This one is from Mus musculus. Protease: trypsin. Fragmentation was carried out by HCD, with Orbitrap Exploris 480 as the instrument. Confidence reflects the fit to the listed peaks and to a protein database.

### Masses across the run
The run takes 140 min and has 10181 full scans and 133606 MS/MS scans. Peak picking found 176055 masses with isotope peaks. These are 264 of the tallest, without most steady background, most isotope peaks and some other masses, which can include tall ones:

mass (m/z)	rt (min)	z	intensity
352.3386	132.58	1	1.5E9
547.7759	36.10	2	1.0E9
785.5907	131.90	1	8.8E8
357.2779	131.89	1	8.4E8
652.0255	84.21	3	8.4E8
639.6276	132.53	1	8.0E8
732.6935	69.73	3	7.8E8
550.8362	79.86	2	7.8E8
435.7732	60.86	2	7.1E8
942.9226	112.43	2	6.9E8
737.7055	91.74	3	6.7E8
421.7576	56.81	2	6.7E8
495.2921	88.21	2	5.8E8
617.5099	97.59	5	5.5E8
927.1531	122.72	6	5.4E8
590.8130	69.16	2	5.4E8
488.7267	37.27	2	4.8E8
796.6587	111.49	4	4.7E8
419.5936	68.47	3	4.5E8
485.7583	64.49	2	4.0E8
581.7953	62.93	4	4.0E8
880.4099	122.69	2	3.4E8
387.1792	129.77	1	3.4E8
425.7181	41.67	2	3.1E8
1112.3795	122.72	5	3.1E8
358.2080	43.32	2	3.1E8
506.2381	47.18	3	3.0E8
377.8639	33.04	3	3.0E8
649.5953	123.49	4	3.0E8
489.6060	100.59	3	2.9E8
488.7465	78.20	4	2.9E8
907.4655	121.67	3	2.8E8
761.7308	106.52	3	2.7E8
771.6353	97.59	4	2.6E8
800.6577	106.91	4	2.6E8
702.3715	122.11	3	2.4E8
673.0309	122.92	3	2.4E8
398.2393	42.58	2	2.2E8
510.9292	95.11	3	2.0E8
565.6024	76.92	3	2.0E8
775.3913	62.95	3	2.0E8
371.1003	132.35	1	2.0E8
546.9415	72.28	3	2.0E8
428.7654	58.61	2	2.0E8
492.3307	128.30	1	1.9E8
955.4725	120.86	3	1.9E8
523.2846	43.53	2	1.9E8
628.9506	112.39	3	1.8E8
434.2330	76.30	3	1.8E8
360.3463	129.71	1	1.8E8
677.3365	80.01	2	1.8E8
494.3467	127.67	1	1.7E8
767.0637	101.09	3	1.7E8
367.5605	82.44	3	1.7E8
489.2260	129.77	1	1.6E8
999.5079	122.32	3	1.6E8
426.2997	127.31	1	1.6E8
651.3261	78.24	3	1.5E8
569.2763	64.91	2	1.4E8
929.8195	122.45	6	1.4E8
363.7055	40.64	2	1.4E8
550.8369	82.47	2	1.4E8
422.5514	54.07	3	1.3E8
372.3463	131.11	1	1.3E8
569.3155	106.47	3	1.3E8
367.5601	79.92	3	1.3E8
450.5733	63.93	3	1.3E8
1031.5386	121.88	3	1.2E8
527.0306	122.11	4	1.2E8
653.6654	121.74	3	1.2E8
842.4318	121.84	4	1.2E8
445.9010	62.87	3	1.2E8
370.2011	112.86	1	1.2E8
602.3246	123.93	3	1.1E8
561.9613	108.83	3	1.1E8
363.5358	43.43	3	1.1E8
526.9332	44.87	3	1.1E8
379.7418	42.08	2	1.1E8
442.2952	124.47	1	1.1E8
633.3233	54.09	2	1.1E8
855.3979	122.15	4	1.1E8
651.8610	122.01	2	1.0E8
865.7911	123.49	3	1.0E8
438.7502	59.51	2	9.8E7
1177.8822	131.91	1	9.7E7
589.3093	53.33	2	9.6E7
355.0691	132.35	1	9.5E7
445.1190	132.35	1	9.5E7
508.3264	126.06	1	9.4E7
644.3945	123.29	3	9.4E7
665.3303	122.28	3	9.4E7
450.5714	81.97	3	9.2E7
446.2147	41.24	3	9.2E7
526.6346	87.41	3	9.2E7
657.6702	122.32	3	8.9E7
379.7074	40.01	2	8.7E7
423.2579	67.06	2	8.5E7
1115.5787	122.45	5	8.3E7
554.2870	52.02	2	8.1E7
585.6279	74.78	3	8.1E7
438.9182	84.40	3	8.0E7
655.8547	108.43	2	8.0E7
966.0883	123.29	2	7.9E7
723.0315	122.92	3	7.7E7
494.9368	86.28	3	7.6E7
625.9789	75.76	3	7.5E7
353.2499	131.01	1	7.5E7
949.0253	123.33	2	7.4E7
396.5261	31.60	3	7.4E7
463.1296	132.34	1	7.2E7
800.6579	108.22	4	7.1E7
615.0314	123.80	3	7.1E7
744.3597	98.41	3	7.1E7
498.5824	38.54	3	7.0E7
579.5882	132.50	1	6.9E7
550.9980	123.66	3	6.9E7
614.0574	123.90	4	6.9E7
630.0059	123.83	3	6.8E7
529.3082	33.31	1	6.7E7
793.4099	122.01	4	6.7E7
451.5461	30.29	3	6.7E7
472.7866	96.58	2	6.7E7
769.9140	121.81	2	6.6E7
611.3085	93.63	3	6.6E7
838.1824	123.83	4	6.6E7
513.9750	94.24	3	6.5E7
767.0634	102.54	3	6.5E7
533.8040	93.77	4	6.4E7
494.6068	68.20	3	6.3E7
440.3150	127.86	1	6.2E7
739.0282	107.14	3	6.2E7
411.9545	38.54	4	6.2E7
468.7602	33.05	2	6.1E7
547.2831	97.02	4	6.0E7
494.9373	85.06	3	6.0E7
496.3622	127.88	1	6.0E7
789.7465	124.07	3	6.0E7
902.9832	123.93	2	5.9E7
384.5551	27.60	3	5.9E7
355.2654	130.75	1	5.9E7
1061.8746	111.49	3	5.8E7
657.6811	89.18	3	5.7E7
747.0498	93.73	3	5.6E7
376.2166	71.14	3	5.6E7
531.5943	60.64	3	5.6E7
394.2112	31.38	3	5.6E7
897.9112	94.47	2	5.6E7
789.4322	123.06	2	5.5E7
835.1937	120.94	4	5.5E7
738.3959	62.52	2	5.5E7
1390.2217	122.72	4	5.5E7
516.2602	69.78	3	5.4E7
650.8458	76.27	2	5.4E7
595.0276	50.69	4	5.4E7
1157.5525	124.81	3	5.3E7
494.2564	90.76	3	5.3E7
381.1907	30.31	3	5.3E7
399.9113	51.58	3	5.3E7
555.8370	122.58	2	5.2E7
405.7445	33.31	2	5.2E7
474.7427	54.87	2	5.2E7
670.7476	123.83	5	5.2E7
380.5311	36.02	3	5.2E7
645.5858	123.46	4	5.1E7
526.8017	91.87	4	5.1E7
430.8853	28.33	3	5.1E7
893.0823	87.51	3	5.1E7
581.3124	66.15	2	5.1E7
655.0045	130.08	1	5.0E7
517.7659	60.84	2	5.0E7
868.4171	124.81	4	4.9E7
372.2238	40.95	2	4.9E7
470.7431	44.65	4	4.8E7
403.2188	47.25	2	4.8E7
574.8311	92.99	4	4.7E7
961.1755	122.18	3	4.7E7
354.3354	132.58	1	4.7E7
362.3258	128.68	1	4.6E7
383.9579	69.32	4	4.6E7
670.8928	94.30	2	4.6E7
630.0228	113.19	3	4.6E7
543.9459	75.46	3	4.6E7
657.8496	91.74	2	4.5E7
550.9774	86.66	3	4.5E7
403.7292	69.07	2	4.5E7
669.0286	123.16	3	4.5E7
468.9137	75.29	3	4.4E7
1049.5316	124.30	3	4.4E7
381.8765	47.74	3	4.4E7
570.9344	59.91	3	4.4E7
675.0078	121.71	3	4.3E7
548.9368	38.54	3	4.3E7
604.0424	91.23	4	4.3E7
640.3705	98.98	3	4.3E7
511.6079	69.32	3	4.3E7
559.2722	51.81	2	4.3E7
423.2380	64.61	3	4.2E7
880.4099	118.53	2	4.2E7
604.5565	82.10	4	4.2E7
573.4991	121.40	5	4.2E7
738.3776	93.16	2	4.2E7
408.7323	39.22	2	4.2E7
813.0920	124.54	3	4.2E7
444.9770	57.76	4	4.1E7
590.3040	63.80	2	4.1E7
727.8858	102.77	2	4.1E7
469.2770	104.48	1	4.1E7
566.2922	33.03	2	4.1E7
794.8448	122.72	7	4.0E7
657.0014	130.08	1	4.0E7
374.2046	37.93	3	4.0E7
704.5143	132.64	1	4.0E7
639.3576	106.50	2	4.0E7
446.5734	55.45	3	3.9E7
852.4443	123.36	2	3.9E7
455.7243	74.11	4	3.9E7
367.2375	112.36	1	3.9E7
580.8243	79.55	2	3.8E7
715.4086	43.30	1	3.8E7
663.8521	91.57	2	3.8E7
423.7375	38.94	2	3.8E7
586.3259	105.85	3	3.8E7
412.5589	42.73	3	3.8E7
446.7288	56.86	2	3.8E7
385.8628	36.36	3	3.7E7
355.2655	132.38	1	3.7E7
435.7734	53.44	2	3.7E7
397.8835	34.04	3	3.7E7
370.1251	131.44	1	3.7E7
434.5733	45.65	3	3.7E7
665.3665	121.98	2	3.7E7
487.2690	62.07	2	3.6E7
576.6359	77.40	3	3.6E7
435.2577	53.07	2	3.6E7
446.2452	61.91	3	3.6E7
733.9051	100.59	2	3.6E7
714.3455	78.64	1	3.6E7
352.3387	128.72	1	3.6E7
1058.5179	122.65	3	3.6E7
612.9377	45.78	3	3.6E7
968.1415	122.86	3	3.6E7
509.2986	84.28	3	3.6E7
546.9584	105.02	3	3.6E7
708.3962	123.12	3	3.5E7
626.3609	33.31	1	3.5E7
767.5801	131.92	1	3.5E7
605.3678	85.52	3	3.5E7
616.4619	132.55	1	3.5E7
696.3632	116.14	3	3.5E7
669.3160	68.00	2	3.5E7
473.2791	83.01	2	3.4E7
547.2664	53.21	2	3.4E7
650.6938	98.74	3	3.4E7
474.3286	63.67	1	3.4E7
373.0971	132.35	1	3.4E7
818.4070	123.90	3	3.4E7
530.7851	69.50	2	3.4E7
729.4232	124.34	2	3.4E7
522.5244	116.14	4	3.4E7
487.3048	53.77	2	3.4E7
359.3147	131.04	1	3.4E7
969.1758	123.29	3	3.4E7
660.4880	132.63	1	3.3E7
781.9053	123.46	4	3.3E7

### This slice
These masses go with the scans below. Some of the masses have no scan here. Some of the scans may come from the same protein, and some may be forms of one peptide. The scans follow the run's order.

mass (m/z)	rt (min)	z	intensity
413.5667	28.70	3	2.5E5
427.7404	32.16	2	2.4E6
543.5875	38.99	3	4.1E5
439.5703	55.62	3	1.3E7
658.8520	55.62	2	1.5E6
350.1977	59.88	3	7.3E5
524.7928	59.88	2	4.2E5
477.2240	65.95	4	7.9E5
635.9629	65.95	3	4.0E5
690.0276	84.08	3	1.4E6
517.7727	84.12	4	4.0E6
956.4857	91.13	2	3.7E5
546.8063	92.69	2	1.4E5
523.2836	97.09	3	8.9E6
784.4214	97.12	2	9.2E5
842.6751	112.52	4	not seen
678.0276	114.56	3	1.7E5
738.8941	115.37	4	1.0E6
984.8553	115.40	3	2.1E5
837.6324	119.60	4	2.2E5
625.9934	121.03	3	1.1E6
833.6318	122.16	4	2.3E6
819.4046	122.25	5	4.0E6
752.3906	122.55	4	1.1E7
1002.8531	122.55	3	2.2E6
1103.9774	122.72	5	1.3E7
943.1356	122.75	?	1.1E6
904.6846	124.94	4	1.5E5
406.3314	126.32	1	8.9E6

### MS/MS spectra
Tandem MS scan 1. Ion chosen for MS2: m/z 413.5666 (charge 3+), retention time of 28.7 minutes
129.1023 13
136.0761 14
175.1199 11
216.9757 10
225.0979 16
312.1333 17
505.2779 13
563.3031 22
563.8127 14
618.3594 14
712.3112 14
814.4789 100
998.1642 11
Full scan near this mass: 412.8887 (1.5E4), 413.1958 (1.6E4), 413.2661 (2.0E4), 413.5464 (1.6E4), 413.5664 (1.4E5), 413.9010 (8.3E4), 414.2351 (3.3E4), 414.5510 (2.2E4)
Possible identities:
1. LSSHPVLSKDR [99%]
Source protein: Sorting nexin-5 (Snx5, Q9D8U8)
Annotation: {"y1": 175.1199, "y4": 505.2779, "y5": 618.3594, "y7": 814.4789, "y10++": 563.3031, "SH internal": 225.0979, "SSH internal": 312.1333}

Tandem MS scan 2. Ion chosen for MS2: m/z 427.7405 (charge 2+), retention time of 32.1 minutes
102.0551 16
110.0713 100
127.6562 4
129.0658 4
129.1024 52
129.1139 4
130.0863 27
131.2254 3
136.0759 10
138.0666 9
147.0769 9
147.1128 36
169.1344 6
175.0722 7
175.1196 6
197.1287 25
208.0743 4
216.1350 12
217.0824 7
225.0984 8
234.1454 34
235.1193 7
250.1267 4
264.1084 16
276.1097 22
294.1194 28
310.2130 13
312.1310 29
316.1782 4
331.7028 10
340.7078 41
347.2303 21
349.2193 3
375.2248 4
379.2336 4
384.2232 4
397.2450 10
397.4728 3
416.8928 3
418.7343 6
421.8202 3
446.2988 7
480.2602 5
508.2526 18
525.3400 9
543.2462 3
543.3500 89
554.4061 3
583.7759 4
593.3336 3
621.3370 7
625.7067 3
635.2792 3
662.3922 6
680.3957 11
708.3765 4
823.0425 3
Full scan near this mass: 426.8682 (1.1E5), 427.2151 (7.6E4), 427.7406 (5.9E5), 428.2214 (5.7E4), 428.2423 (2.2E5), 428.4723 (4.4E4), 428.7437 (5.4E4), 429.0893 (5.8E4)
Possible identities:
1. SSHPVLSK [99%]
Source protein: Sorting nexin-5 (Snx5, Q9D8U8)
Annotation: {"y1": 147.1128, "y2": 234.1454, "y3": 347.2303, "y4": 446.2988, "y5": 543.3500, "y6++": 340.7078, "y7++": 384.2232, "b2": 175.0722, "b3": 312.1310, "b5": 508.2526, "b6": 621.3370, "b7": 708.3765, "y1-H2O": 129.1024, "y1-NH3": 130.0863, "y2-H2O": 216.1350, "y5-H2O": 525.3400, "y6-H2O": 662.3922, "y6-H2O++": 331.7028, "y7-H2O++": 375.2248, "b3-H2O": 294.1194, "a2": 147.0769, "a5": 480.2602, "precursor-H2O++": 418.7343, "PV-CO internal": 169.1344, "PV internal": 197.1287, "SH internal": 225.0984, "HP internal": 235.1193, "PVL internal": 310.2130, "PVLS internal": 397.2450, "immonium H": 110.0713}

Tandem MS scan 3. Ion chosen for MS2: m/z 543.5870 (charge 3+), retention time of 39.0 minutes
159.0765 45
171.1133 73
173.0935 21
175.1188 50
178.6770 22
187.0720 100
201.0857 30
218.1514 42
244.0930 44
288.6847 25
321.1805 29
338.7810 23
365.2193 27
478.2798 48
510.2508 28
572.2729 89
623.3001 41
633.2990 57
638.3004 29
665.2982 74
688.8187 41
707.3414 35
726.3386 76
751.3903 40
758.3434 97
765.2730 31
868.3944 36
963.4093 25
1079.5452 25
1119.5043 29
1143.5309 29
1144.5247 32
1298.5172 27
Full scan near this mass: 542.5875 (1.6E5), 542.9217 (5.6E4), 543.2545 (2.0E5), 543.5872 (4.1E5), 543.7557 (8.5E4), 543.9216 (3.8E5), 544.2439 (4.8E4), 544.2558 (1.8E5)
Possible identities:
1. LGEGEGSM(ox)TKEEFAK [99%]
Source protein: Sorting nexin-5 (Snx5, Q9D8U8)
Annotation: {"y2": 218.1514, "y3": 365.2193, "y5": 623.3001, "y6": 751.3903, "y10": 1143.5309, "y10++": 572.2729, "y12++": 665.2982, "y14++": 758.3434, "b2": 171.1133, "y10-CH4SO": 1079.5452, "y14-CH4SO++": 726.3386, "GEG internal": 244.0930, "y10 isotope": 1144.5247}

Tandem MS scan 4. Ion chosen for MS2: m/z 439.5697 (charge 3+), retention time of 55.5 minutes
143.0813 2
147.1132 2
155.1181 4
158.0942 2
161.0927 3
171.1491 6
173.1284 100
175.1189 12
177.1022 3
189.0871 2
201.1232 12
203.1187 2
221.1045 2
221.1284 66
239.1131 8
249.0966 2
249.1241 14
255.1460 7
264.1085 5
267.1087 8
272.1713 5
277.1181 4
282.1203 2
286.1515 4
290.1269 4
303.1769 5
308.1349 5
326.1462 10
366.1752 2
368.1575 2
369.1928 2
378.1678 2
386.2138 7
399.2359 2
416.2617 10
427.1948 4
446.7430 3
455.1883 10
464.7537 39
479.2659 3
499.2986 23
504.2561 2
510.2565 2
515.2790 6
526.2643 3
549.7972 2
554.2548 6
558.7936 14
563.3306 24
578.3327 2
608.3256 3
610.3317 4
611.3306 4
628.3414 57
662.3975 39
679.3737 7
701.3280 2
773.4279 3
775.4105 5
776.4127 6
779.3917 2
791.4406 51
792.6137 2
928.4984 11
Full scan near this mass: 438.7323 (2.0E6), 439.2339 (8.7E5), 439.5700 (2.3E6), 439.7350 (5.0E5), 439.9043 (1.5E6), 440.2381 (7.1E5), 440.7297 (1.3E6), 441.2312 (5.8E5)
Possible identities:
1. TVSTHEVFLQR [99%]
Source protein: Sorting nexin-5 (Snx5, Q9D8U8)
Annotation: {"y1": 175.1189, "y2": 303.1769, "y3": 416.2617, "y4": 563.3306, "y5": 662.3975, "y6": 791.4406, "y7": 928.4984, "y7++": 464.7537, "y8++": 515.2790, "y9++": 558.7936, "y10++": 608.3256, "b2": 201.1232, "b5": 526.2643, "y1-NH3": 158.0942, "y2-NH3": 286.1515, "y3-NH3": 399.2359, "y6-H2O": 773.4279, "a2": 173.1284, "ST-CO internal": 161.0927, "ST internal": 189.0871, "TH-H2O internal": 221.1045, "TH internal": 239.1131, "HE-H2O internal": 249.0966, "HE internal": 267.1087, "STH-H2O internal": 308.1349, "STH internal": 326.1462, "HEV internal": 366.1752, "THE internal": 368.1575, "STHE internal": 455.1883}
Likely interfering peptide: TFEINPR [z=2] - b2 249.1241, y2 272.1713, b3 378.1678, y3 386.2138, y4 499.2986, y5 628.3414, y6 775.4105

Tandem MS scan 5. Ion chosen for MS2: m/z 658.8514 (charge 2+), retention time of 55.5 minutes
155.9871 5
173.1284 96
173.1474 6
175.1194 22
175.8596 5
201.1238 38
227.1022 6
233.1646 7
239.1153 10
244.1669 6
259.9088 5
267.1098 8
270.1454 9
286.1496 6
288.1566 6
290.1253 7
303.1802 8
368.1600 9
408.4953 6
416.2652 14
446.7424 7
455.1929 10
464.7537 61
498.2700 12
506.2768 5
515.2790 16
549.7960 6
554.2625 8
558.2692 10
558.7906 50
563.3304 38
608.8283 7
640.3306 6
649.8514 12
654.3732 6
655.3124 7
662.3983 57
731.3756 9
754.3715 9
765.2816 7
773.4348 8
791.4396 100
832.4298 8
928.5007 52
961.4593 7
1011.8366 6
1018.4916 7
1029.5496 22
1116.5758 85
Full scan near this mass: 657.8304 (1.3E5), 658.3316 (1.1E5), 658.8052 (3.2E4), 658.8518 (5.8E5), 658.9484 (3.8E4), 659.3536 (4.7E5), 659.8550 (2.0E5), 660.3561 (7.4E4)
The same neutral mass as scan 4, in a different charge state and at about the same time. Shared peaks include that scan's y3, y4, y5, y6, y7, y7++, y8++ and y9++.
Possible identities:
1. TVSTHEVFLQR [99%]
Source protein: Sorting nexin-5 (Snx5, Q9D8U8)
Annotation: {"y1": 175.1194, "y2": 303.1802, "y3": 416.2652, "y4": 563.3304, "y5": 662.3983, "y6": 791.4396, "y7": 928.5007, "y7++": 464.7537, "y8": 1029.5496, "y8++": 515.2790, "y9": 1116.5758, "y9++": 558.7906, "b2": 201.1238, "b3": 288.1566, "b6": 655.3124, "b7": 754.3715, "y2-NH3": 286.1496, "y6-H2O": 773.4348, "y8-H2O++": 506.2768, "y9-H2O++": 549.7960, "b3-H2O": 270.1454, "a2": 173.1284, "precursor-H2O++": 649.8514, "TH internal": 239.1153, "HE internal": 267.1098, "THE internal": 368.1600}

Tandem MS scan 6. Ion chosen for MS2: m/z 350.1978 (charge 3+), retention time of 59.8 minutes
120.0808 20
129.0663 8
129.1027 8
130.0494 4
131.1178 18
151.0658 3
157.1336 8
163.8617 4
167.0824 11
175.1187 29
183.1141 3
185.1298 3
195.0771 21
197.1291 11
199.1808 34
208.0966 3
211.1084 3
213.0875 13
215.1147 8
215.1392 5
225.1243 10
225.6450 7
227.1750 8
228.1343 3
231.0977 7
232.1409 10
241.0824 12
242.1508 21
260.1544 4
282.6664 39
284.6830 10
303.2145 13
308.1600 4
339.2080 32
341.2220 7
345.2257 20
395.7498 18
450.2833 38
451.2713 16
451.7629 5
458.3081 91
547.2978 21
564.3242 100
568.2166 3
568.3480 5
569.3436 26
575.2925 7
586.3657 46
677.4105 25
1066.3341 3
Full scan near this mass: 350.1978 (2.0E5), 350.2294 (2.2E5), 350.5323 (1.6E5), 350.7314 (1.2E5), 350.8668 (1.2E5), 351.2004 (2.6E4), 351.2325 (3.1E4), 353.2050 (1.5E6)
Possible identities:
1. EELINFKR [99%]
Source protein: Sorting nexin-5 (Snx5, Q9D8U8)
Annotation: {"y1": 175.1187, "y2": 303.2145, "y3": 450.2833, "y3++": 225.6450, "y4": 564.3242, "y4++": 282.6664, "y5": 677.4105, "y5++": 339.2080, "y6++": 395.7498, "y4-NH3": 547.2978, "y7-H2O++": 451.2713, "y7-NH3++": 451.7629, "b2-H2O": 241.0824, "a2": 231.0977, "LI-CO internal": 199.1808, "LI internal": 227.1750, "IN internal": 228.1343, "immonium F": 120.0808}

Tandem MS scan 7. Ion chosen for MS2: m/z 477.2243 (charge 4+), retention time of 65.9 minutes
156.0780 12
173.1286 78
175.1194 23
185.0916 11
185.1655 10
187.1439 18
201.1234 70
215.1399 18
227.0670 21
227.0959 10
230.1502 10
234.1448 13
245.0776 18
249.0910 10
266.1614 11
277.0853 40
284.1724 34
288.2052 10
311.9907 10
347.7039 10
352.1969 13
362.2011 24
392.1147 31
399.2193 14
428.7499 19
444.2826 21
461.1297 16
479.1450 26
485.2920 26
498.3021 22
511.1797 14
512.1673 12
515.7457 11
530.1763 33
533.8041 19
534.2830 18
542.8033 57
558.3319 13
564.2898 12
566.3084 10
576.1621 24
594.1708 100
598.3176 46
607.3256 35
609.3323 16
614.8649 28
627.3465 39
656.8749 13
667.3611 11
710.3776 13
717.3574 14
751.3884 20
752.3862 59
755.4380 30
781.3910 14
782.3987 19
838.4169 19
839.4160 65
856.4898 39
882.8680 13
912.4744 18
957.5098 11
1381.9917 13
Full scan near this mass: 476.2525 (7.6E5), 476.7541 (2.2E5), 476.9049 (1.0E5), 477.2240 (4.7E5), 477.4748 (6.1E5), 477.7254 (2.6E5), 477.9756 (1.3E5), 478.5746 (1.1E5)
Possible identities:
1. M(ox)EDSDVEDLTKETLHK [99%]
Source protein: Legumain (Lgmn, O89017)
Annotation: {"y2": 284.1724, "y4": 498.3021, "y5": 627.3465, "y6": 755.4380, "y7": 856.4898, "y7++": 428.7499, "y8++": 485.2920, "y9++": 542.8033, "y9+++": 362.2011, "y10++": 607.3256, "b2": 277.0853, "b3": 392.1147, "b4": 479.1450, "b5": 594.1708, "y2-H2O": 266.1614, "y5-H2O": 609.3323, "y9-H2O++": 533.8041, "y10-H2O++": 598.3176, "b4-H2O": 461.1297, "b5-CH4SO": 530.1763, "b5-H2O": 576.1621, "a2": 249.0910, "LT-CO internal": 187.1439, "LT internal": 215.1399, "ED-H2O internal": 227.0670, "TK internal": 230.1502, "ED internal": 245.0776, "TLH internal": 352.1969}

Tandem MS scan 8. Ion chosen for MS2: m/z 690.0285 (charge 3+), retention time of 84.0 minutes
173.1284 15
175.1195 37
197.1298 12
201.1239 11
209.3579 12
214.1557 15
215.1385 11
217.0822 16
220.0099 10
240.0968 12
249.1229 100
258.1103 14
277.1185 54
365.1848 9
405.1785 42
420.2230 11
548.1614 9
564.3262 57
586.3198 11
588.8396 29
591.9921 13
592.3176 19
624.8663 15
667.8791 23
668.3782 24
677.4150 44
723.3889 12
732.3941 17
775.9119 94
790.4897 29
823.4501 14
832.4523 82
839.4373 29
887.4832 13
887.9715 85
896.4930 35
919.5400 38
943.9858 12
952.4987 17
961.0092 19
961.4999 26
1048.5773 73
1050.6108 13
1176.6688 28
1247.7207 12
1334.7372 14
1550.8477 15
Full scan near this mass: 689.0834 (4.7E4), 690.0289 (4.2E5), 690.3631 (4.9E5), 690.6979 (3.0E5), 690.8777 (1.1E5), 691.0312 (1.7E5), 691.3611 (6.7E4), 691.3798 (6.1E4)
Relative to scan 6, the neutral mass is about 1019.49 Da heavier. The peaks in common include scan 6's y1, y4 and y5.
Possible identities:
1. FEQLSESAKEELINFKR [99%]
Source protein: Sorting nexin-5 (Snx5, Q9D8U8)
Annotation: {"y1": 175.1195, "y4": 564.3262, "y5": 677.4150, "y6": 790.4897, "y7": 919.5400, "y8": 1048.5773, "y9": 1176.6688, "y9++": 588.8396, "y10": 1247.7207, "y11": 1334.7372, "y11++": 667.8791, "y12++": 732.3941, "y13": 1550.8477, "y13++": 775.9119, "y14++": 832.4523, "y15++": 896.4930, "y16++": 961.0092, "b2": 277.1185, "b3": 405.1785, "y12-H2O++": 723.3889, "y14-H2O++": 823.4501, "y15-H2O++": 887.4832, "y15-NH3++": 887.9715, "y16-NH3++": 952.4987, "a2": 249.1229, "LS-CO internal": 173.1284, "LS internal": 201.1239, "SE internal": 217.0822, "EQ-H2O internal": 240.0968, "EQ internal": 258.1103, "y11++ isotope": 668.3782}

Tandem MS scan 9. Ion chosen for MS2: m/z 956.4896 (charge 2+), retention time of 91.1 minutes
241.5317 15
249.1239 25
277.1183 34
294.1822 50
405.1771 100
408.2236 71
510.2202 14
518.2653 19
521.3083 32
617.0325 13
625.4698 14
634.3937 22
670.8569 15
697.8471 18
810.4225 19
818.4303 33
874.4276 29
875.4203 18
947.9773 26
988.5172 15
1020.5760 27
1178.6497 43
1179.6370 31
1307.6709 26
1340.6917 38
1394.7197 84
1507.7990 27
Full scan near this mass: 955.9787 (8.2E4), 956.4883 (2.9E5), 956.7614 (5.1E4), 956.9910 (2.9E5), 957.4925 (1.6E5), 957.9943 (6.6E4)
Compared with scan 8, this peptide measures about 156.10 Da lighter. Recurring here: that scan's b2 and b3. Shifted by that mass: that scan's y4 to 408.2236 (y3 here), y5 to 521.3083 (y4 here), y6 to 634.3937 (y5 here), y9 to 1020.5760 (y8 here), y11 to 1178.6497 (y10 here).
Possible identities:
1. FEQLSESAKEELINFK [99%]
Source protein: Sorting nexin-5 (Snx5, Q9D8U8)
Annotation: {"y2": 294.1822, "y3": 408.2236, "y4": 521.3083, "y5": 634.3937, "y8": 1020.5760, "y10": 1178.6497, "y11": 1307.6709, "y12": 1394.7197, "y13": 1507.7990, "y14++": 818.4303, "b2": 277.1183, "b3": 405.1771, "b4": 518.2653, "b15-H2O++": 874.4276, "a2": 249.1239, "precursor-NH3++": 947.9773}

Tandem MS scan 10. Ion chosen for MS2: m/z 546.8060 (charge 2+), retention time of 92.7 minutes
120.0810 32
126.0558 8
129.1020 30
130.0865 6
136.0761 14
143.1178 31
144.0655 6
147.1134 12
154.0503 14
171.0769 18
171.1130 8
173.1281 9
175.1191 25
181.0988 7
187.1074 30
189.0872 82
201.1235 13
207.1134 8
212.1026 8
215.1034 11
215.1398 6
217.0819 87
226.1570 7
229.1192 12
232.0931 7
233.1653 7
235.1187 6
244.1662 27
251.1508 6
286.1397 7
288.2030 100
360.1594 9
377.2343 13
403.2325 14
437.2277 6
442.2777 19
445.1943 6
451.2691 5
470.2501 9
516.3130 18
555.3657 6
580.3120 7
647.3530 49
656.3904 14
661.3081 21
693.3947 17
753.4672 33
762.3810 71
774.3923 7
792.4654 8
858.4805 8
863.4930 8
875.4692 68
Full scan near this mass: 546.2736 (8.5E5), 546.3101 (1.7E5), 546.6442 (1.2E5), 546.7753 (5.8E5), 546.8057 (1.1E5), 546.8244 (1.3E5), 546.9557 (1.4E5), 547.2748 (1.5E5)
Possible identities:
1. GTAAVLEYLR [99%]
Source protein: Leucine-rich repeat-containing protein 40 (Lrrc40, Q9CRC8)
Annotation: {"y1": 175.1191, "y2": 288.2030, "y3": 451.2691, "y4": 580.3120, "y5": 693.3947, "y6": 792.4654, "y7": 863.4930, "b3-H2O": 212.1026, "immonium Y": 136.0761}

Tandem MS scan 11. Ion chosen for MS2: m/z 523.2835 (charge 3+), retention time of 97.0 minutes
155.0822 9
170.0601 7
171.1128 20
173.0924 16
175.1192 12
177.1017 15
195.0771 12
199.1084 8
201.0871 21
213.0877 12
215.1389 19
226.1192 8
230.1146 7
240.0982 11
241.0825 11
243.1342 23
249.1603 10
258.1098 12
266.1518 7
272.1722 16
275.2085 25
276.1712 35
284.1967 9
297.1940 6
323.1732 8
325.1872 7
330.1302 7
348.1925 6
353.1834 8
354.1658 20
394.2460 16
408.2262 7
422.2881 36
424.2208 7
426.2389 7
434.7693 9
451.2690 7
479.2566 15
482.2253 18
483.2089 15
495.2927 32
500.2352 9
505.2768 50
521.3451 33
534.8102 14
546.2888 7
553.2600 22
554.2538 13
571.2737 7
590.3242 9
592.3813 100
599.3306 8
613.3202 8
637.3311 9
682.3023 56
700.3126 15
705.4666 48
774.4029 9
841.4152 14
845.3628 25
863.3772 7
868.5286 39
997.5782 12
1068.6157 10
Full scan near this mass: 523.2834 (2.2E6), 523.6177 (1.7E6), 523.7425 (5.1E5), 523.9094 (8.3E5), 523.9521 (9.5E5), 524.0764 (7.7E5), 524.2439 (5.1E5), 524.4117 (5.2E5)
Possible identities:
1. QELEAEYLAVFKK [99%]
Source protein: Sorting nexin-5 (Snx5, Q9D8U8)
Annotation: {"y2": 275.2085, "y4": 521.3451, "y5": 592.3813, "y6": 705.4666, "y7": 868.5286, "y7++": 434.7693, "y8": 997.5782, "y9": 1068.6157, "y9++": 534.8102, "y10++": 599.3306, "b2": 258.1098, "b4": 500.2352, "b5": 571.2737, "b6": 700.3126, "b7": 863.3772, "y10-H2O++": 590.3242, "b2-H2O": 240.0982, "b2-NH3": 241.0825, "b3-H2O": 353.1834, "b3-NH3": 354.1658, "b4-H2O": 482.2253, "b4-NH3": 483.2089, "b5-H2O": 553.2600, "b5-NH3": 554.2538, "b6-H2O": 682.3023, "b7-H2O": 845.3628, "a2": 230.1146, "AV internal": 171.1128, "EA-CO internal": 173.0924, "EA internal": 201.0871, "EL-CO internal": 215.1389, "EL internal": 243.1342, "FK internal": 276.1712, "LAV internal": 284.1967, "EAE internal": 330.1302, "YLA internal": 348.1925}

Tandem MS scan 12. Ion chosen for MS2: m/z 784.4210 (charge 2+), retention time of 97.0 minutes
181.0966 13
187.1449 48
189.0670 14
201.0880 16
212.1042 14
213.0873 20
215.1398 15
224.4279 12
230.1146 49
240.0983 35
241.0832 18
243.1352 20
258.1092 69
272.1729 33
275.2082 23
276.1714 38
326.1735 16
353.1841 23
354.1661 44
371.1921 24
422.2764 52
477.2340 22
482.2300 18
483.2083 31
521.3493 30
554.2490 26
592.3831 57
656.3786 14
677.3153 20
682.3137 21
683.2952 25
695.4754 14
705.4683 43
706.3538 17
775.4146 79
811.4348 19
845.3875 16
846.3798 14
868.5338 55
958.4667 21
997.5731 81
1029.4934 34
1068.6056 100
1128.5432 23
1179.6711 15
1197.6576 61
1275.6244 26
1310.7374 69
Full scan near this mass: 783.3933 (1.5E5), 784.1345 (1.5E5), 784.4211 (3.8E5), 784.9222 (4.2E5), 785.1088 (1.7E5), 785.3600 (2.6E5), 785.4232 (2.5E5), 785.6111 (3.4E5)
Same neutral mass as scan 11, at another charge and at about the same time. Recurring here: scan 11's b2, y2, y4, y5, y6, y7, y8 and y9.
Possible identities:
1. QELEAEYLAVFKK [99%]
Source protein: Sorting nexin-5 (Snx5, Q9D8U8)
Annotation: {"y2": 275.2082, "y3": 422.2764, "y4": 521.3493, "y5": 592.3831, "y6": 705.4683, "y7": 868.5338, "y8": 997.5731, "y9": 1068.6056, "y10": 1197.6576, "y11": 1310.7374, "b2": 258.1092, "b3": 371.1921, "b2-H2O": 240.0983, "b2-NH3": 241.0832, "b3-H2O": 353.1841, "b3-NH3": 354.1661, "b4-H2O": 482.2300, "b4-NH3": 483.2083, "b5-NH3": 554.2490, "b6-NH3": 683.2952, "b9-H2O": 1029.4934, "b11-H2O": 1275.6244, "a2": 230.1146, "precursor-H2O++": 775.4146, "EA internal": 201.0880, "EL-CO internal": 215.1398, "EL internal": 243.1352, "FK internal": 276.1714, "AEYL internal": 477.2340}

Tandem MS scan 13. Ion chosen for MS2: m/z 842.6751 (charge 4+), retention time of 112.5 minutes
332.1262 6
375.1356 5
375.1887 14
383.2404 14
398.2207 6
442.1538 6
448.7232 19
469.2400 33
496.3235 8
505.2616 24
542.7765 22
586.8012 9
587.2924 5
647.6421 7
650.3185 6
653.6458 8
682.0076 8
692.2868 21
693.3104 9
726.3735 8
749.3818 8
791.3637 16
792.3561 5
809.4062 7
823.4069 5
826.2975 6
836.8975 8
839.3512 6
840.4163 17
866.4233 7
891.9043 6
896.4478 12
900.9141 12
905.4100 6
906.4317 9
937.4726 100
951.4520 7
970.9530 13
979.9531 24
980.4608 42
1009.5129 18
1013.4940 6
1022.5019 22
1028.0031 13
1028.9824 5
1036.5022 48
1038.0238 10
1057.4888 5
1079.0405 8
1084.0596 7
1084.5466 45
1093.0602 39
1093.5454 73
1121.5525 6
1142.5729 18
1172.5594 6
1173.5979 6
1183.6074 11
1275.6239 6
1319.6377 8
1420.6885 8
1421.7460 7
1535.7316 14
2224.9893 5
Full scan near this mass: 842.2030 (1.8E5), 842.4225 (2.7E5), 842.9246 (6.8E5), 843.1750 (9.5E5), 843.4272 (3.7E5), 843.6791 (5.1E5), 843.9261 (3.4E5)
Possible identities:
1. SGPRDHVFIYFTDHGATGILVFPNDDLHVK [99%]
Source protein: Legumain (Lgmn, O89017)
Annotation: {"y3": 383.2404, "y4": 496.3235, "y6": 726.3735, "y7": 840.4163, "y8": 937.4726, "y8++": 469.2400, "y9": 1084.5466, "y9++": 542.7765, "y10": 1183.6074, "b4": 398.2207, "b7": 749.3818, "b7++": 375.1887, "b8": 896.4478, "b8++": 448.7232, "b9": 1009.5129, "b9++": 505.2616, "b10++": 586.8012, "b11": 1319.6377, "b12": 1420.6885, "b13": 1535.7316, "b14++": 836.8975, "b16++": 900.9141, "b17++": 951.4520, "b18++": 979.9531, "b18+++": 653.6458, "b19++": 1036.5022, "b20++": 1093.0602, "b21++": 1142.5729, "y7-NH3": 823.4069, "b16-H2O++": 891.9043, "b18-H2O++": 970.9530, "b19-NH3++": 1028.0031, "b20-H2O++": 1084.0596, "PNDD internal": 442.1538, "b18++ isotope": 980.4608}

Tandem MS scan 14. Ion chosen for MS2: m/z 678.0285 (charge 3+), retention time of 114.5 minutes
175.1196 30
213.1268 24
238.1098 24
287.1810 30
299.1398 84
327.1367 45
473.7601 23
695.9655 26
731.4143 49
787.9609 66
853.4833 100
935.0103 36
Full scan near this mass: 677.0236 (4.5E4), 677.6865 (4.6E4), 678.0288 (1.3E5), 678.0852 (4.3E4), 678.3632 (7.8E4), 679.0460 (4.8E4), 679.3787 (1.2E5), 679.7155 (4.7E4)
Possible identities:
1. YYMLNIEAAKDLLYRR [90%]
Source protein: Sorting nexin-5 (Snx5, Q9D8U8)
Annotation: {"y1": 175.1196, "y12++": 731.4143, "y13++": 787.9609, "y14++": 853.4833, "y15++": 935.0103, "b2": 327.1367, "a2": 299.1398}

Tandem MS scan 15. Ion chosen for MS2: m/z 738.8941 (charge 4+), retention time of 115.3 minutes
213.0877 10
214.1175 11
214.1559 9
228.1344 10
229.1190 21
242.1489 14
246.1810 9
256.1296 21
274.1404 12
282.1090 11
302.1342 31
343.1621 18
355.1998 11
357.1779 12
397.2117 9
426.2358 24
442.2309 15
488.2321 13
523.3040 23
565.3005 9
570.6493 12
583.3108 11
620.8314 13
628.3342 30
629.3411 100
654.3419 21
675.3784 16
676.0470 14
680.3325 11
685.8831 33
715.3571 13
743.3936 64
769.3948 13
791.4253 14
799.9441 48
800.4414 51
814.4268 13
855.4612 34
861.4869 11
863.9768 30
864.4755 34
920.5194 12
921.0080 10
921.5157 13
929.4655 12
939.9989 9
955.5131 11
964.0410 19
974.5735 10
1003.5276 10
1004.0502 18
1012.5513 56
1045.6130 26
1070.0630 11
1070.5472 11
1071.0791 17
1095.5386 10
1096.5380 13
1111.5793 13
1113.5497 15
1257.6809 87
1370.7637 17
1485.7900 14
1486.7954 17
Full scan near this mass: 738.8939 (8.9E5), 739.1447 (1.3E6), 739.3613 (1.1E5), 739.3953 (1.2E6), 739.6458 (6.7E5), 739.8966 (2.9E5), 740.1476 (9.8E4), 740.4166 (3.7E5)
Possible identities:
1. SVSVDLNVDPSLQIDIPDALSERDKVK [99%]
Source protein: Sorting nexin-5 (Snx5, Q9D8U8)
Annotation: {"y2": 246.1810, "y7": 861.4869, "y8": 974.5735, "y9": 1045.6130, "y9++": 523.3040, "y11": 1257.6809, "y11++": 629.3411, "y12": 1370.7637, "y12++": 685.8831, "y13": 1485.7900, "y13++": 743.3936, "y14++": 799.9441, "y15++": 863.9768, "y16++": 920.5194, "y17++": 964.0410, "y18++": 1012.5513, "y18+++": 675.3784, "y19++": 1070.0630, "b3": 274.1404, "b5": 488.2321, "b7": 715.3571, "b8": 814.4268, "b9": 929.4655, "b11": 1113.5497, "y11-NH3++": 620.8314, "y14-NH3++": 791.4253, "y15-NH3++": 855.4612, "y17-NH3++": 955.5131, "y18-NH3++": 1004.0502, "b3-H2O": 256.1296, "b4-H2O": 355.1998, "b6-H2O": 583.3108, "b11-H2O": 1095.5386, "DP internal": 213.0877, "NV internal": 214.1175, "LQ-CO internal": 214.1559, "LN internal": 228.1344, "DL internal": 229.1190, "LQ internal": 242.1489, "SVD internal": 302.1342, "DLN internal": 343.1621, "QID internal": 357.1779, "IPDA internal": 397.2117, "PSLQ internal": 426.2358, "VDLN internal": 442.2309, "PSLQID internal": 654.3419, "y14++ isotope": 800.4414, "y15++ isotope": 864.4755, "b11-H2O isotope": 1096.5380, "y13 isotope": 1486.7954}

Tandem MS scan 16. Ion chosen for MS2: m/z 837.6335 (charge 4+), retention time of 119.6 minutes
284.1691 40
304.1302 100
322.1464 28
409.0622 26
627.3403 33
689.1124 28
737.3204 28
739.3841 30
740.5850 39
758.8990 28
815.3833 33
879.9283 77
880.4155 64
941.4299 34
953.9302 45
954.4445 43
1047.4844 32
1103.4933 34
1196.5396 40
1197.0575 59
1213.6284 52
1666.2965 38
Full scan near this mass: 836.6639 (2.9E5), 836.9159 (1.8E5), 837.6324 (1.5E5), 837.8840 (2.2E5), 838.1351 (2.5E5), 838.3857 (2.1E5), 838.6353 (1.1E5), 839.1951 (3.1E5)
Possible identities:
1. GTYLGDWYSVNWM(ox)EDSDVEDLTKETLHK [60%]
2. another sequence or form [40%]
Source protein: Legumain (Lgmn, O89017), if the peptide is right
Annotation: {"y2": 284.1691, "y5": 627.3403, "y10": 1213.6284, "y18++": 1103.4933, "y20++": 1196.5396, "b3-H2O": 304.1302}

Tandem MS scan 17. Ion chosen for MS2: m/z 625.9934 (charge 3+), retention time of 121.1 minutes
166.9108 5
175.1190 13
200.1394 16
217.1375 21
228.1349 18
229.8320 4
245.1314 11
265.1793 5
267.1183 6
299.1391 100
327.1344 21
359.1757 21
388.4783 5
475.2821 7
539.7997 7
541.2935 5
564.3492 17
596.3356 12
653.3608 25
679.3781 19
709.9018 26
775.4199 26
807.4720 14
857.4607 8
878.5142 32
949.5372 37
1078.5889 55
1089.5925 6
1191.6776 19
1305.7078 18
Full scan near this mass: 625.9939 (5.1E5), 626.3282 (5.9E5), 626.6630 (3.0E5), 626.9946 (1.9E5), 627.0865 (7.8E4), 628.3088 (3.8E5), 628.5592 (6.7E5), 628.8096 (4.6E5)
Relative to scan 14, the neutral mass is about 156.11 Da lighter. The peaks in common include scan 14's b2 and y1. Shifted by that mass, divided by the ion's charge: that scan's y12++ to 653.3608 (y11++ here), y13++ to 709.9018 (y12++ here), y14++ to 775.4199 (y13++ here).
Possible identities:
1. YYMLNIEAAKDLLYR [99%]
Source protein: Sorting nexin-5 (Snx5, Q9D8U8)
Annotation: {"y1": 175.1190, "y4": 564.3492, "y5": 679.3781, "y6": 807.4720, "y7": 878.5142, "y8": 949.5372, "y8++": 475.2821, "y9": 1078.5889, "y9++": 539.7997, "y10": 1191.6776, "y10++": 596.3356, "y11": 1305.7078, "y11++": 653.3608, "y12++": 709.9018, "y13++": 775.4199, "b2": 327.1344, "a2": 299.1391, "AK internal": 200.1394, "ML-CO internal": 217.1375, "LN internal": 228.1349, "ML internal": 245.1314, "MLN internal": 359.1757}

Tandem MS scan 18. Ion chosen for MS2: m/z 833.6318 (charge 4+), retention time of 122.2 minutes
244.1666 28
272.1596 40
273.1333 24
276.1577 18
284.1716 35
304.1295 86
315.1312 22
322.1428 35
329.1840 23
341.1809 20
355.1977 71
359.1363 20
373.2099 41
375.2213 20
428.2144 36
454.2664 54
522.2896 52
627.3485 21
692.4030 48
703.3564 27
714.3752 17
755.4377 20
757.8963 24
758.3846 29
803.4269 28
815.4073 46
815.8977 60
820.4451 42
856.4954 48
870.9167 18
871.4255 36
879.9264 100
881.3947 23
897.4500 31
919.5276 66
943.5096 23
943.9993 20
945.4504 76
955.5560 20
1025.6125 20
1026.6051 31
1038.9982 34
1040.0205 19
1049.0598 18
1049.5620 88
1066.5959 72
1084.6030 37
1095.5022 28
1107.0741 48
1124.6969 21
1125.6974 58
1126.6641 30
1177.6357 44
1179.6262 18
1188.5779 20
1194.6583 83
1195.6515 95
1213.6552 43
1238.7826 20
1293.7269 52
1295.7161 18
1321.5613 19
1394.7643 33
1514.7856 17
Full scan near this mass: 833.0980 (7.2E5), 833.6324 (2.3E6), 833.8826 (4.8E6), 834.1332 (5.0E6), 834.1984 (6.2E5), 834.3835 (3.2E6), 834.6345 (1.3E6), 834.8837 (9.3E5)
Against scan 7, this peptide measures about 1425.63 Da heavier. The peaks in common include that scan's y2, y5, y6 and y7.
Possible identities:
1. GTYLGDWYSVNWMEDSDVEDLTKETLHK [99%]
Source protein: Legumain (Lgmn, O89017)
Annotation: {"y2": 284.1716, "y5": 627.3485, "y6": 755.4377, "y7": 856.4954, "y9": 1084.6030, "y10": 1213.6552, "y12++": 714.3752, "y13": 1514.7856, "y13++": 757.8963, "y14++": 815.4073, "y15++": 879.9264, "y16++": 945.4504, "y18++": 1095.5022, "y20++": 1188.5779, "b3": 322.1428, "y9-H2O": 1066.5959, "y10-H2O": 1195.6515, "y11-NH3": 1295.7161, "y15-H2O++": 870.9167, "y15-NH3++": 871.4255, "b3-H2O": 304.1295, "GDW internal": 359.1363}
Likely interfering peptide: SALTVQFVQGIFVEK [z=2] - y2 276.1577, b4 373.2099, y6 692.4030, y8 919.5276, y10 1194.6583, y11 1293.7269

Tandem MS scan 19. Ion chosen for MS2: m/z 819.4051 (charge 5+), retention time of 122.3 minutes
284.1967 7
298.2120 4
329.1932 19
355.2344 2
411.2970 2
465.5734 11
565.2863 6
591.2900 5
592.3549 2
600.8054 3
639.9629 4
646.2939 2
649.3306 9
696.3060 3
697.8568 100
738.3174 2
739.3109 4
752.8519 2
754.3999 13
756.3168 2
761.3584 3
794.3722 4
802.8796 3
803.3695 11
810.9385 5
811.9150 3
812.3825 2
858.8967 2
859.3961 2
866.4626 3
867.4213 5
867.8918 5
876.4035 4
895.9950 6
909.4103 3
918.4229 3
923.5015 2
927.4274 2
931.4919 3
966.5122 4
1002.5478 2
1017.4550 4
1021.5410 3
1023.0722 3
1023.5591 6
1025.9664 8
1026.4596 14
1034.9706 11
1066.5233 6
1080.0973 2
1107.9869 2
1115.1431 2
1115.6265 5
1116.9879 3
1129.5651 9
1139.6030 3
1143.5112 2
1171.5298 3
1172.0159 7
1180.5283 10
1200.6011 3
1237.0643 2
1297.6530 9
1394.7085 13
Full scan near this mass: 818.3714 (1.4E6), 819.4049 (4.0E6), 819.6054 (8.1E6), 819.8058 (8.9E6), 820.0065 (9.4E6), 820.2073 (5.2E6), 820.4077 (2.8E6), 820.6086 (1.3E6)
Possible identities:
1. QHEDFVWLHDTLTETTDYAGLIIPPAPTKPDFDGPR [90%]
Source protein: Sorting nexin-5 (Snx5, Q9D8U8)
Annotation: {"y3": 329.1932, "y5": 591.2900, "y7": 803.3695, "y10": 1129.5651, "y10++": 565.2863, "y11": 1200.6011, "y11++": 600.8054, "y12": 1297.6530, "y12++": 649.3306, "y13": 1394.7085, "y13++": 697.8568, "y13+++": 465.5734, "y14++": 754.3999, "y15++": 810.9385, "y17++": 895.9950, "b12++": 761.3584, "b14++": 876.4035, "b17++": 1034.9706, "b20++": 1180.5283, "b21++": 1237.0643, "b6-H2O": 738.3174, "b6-NH3": 739.3109, "b11-NH3++": 696.3060, "b12-NH3++": 752.8519, "b13-H2O++": 802.8796, "b14-NH3++": 867.8918, "b15-NH3++": 918.4229, "b17-H2O++": 1025.9664, "b17-NH3++": 1026.4596, "b18-NH3++": 1107.9869, "b19-NH3++": 1143.5112, "b20-H2O++": 1171.5298, "b20-NH3++": 1172.0159, "GLI internal": 284.1967, "AGLI internal": 355.2344}

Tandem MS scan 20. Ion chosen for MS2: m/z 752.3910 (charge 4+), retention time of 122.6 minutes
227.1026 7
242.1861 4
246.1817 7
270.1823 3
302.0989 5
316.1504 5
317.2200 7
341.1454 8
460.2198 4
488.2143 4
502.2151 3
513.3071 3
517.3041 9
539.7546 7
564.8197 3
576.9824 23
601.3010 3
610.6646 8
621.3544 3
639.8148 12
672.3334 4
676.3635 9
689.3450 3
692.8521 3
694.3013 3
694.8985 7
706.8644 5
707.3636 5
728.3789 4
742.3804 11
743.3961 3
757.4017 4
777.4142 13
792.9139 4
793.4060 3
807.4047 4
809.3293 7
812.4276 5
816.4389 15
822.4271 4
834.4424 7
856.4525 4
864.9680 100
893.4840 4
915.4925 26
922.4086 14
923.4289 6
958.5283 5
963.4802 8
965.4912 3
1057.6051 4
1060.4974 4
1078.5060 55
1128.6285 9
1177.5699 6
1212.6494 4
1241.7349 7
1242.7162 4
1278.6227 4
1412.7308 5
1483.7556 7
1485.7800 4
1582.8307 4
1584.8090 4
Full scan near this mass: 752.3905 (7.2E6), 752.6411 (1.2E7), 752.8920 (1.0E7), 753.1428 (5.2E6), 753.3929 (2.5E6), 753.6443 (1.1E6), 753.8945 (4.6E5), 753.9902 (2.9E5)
Possible identities:
1. GVLKDYTGEDVTPENFLAVLRGDAEAVK [99%]
Source protein: Legumain (Lgmn, O89017)
Annotation: {"y2": 246.1817, "y3": 317.2200, "y5": 517.3041, "y7": 689.3450, "y9": 958.5283, "y10": 1057.6051, "y11": 1128.6285, "y11++": 564.8197, "y12": 1241.7349, "y12++": 621.3544, "y13++": 694.8985, "y15++": 816.4389, "y16++": 864.9680, "y16+++": 576.9824, "y17++": 915.4925, "y17+++": 610.6646, "b3": 270.1823, "b5": 513.3071, "b6": 676.3635, "b7": 777.4142, "b8": 834.4424, "b9": 963.4802, "b10": 1078.5060, "b10++": 539.7546, "b11": 1177.5699, "b12": 1278.6227, "b12++": 639.8148, "y14-NH3": 1485.7800, "y14-NH3++": 743.3961, "y16-NH3++": 856.4525, "b10-H2O": 1060.4974, "a3": 242.1861, "PE internal": 227.1026, "GED internal": 302.0989, "DVT internal": 316.1504, "PEN internal": 341.1454, "PENF internal": 488.2143, "PENFL internal": 601.3010, "PENFLA internal": 672.3334}

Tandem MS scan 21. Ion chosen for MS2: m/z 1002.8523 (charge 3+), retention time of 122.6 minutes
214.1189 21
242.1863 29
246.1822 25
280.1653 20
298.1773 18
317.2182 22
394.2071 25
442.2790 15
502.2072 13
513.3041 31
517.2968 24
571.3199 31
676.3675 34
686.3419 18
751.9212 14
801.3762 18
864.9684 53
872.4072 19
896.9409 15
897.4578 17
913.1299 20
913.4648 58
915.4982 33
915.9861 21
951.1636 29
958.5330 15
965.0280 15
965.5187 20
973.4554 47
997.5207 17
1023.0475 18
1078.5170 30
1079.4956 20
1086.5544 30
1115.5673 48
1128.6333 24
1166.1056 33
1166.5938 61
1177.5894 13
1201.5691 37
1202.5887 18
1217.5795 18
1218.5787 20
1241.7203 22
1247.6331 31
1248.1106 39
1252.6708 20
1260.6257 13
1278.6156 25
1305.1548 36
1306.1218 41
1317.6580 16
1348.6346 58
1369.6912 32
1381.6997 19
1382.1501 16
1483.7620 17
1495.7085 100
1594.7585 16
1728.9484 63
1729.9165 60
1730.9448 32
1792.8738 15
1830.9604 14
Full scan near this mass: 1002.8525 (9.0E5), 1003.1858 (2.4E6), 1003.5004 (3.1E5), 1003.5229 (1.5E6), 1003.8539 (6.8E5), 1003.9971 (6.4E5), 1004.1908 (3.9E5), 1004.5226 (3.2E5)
The same neutral mass as scan 20, at another charge and at about the same time. Recurring here: scan 20's y2, y3, y5, y9, y11, y12, y16++ and y17++.
Possible identities:
1. GVLKDYTGEDVTPENFLAVLRGDAEAVK [99%]
Source protein: Legumain (Lgmn, O89017)
Annotation: {"y2": 246.1822, "y3": 317.2182, "y5": 517.2968, "y9": 958.5330, "y11": 1128.6333, "y12": 1241.7203, "y14++": 751.9212, "y16": 1728.9484, "y16++": 864.9684, "y17++": 915.4982, "y18++": 965.0280, "y21++": 1115.5673, "y22++": 1166.1056, "y23++": 1247.6331, "y24++": 1305.1548, "y25+++": 913.1299, "b5": 513.3041, "b6": 676.3675, "b10": 1078.5170, "b11": 1177.5894, "b12": 1278.6156, "b12-H2O": 1260.6257, "b15-NH3++": 801.3762, "a3": 242.1863, "VTP-H2O internal": 280.1653, "VTP internal": 298.1773, "y25+++ isotope": 913.4648}
Likely interfering peptide: VNPTVFFDITADDEPLGR [z=2] - b2 214.1189, y4 442.2790, y5 571.3199, y8 872.4072, y9 973.4554, y11 1201.5691, y12 1348.6346, y13 1495.7085, y16 1792.8738

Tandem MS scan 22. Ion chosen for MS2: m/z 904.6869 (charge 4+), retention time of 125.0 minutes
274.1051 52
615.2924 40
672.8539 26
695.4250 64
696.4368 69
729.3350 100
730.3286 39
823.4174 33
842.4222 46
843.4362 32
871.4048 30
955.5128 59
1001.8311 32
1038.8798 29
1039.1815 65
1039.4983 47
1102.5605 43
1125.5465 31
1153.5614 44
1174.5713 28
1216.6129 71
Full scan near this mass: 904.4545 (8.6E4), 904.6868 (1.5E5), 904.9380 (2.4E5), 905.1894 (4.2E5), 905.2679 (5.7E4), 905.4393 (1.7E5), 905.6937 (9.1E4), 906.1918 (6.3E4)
Possible identities:
1. SADEVLFSGVKEVDDFFEQEKNFLINYYNR [90%]
Source protein: Sorting nexin-5 (Snx5, Q9D8U8)
Annotation: {"y5": 729.3350, "y6": 842.4222, "y7": 955.5128, "y8": 1102.5605, "y9": 1216.6129, "y10++": 672.8539, "b3": 274.1051, "b6": 615.2924}

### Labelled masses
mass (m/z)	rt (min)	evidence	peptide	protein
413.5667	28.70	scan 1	LSSHPVLSKDR	Snx5
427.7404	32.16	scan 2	SSHPVLSK	Snx5
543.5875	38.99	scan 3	LGEGEGSM(ox)TKEEFAK	Snx5
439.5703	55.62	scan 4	TVSTHEVFLQR	Snx5
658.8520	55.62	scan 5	TVSTHEVFLQR	Snx5
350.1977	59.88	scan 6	EELINFKR	Snx5
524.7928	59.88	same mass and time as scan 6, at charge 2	EELINFKR	Snx5
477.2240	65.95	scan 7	M(ox)EDSDVEDLTKETLHK	Lgmn
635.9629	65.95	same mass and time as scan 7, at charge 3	M(ox)EDSDVEDLTKETLHK	Lgmn
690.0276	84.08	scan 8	FEQLSESAKEELINFKR	Snx5
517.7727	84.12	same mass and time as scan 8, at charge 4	FEQLSESAKEELINFKR	Snx5
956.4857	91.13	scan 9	FEQLSESAKEELINFK	Snx5
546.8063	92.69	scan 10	GTAAVLEYLR	Lrrc40
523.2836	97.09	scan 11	QELEAEYLAVFKK	Snx5
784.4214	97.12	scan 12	QELEAEYLAVFKK	Snx5
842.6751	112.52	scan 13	SGPRDHVFIYFTDHGATGILVFPNDDLHVK	Lgmn
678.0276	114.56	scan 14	YYMLNIEAAKDLLYRR	Snx5
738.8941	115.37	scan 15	SVSVDLNVDPSLQIDIPDALSERDKVK	Snx5
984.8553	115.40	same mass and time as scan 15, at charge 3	SVSVDLNVDPSLQIDIPDALSERDKVK	Snx5
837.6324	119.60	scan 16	GTYLGDWYSVNWM(ox)EDSDVEDLTKETLHK (uncertain)	Lgmn, if the peptide is right
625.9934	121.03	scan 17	YYMLNIEAAKDLLYR	Snx5
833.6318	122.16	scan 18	GTYLGDWYSVNWMEDSDVEDLTKETLHK	Lgmn
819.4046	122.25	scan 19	QHEDFVWLHDTLTETTDYAGLIIPPAPTKPDFDGPR	Snx5
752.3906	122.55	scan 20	GVLKDYTGEDVTPENFLAVLRGDAEAVK	Lgmn
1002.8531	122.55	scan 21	GVLKDYTGEDVTPENFLAVLRGDAEAVK	Lgmn
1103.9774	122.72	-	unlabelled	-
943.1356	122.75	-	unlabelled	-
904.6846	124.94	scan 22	SADEVLFSGVKEVDDFFEQEKNFLINYYNR	Snx5
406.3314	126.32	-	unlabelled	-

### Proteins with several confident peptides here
- Scans 1, 2, 3, 4, 5, 6, 8, 9, 11, 12, 14, 15, 17, 19 and 22: 13 peptides of Sorting nexin-5 (Snx5, Q9D8U8). These scans cover residues 20-46, 68-103, 109-123, 126-160, 193-222, 297-312 and 350-366 of its 404 residues.
- Scans 7, 13, 18, 20 and 21: 4 peptides of Legumain (Lgmn, O89017). These scans cover residues 100-127, 137-166 and 228-255 of its 435 residues. Scan 16 may belong here too.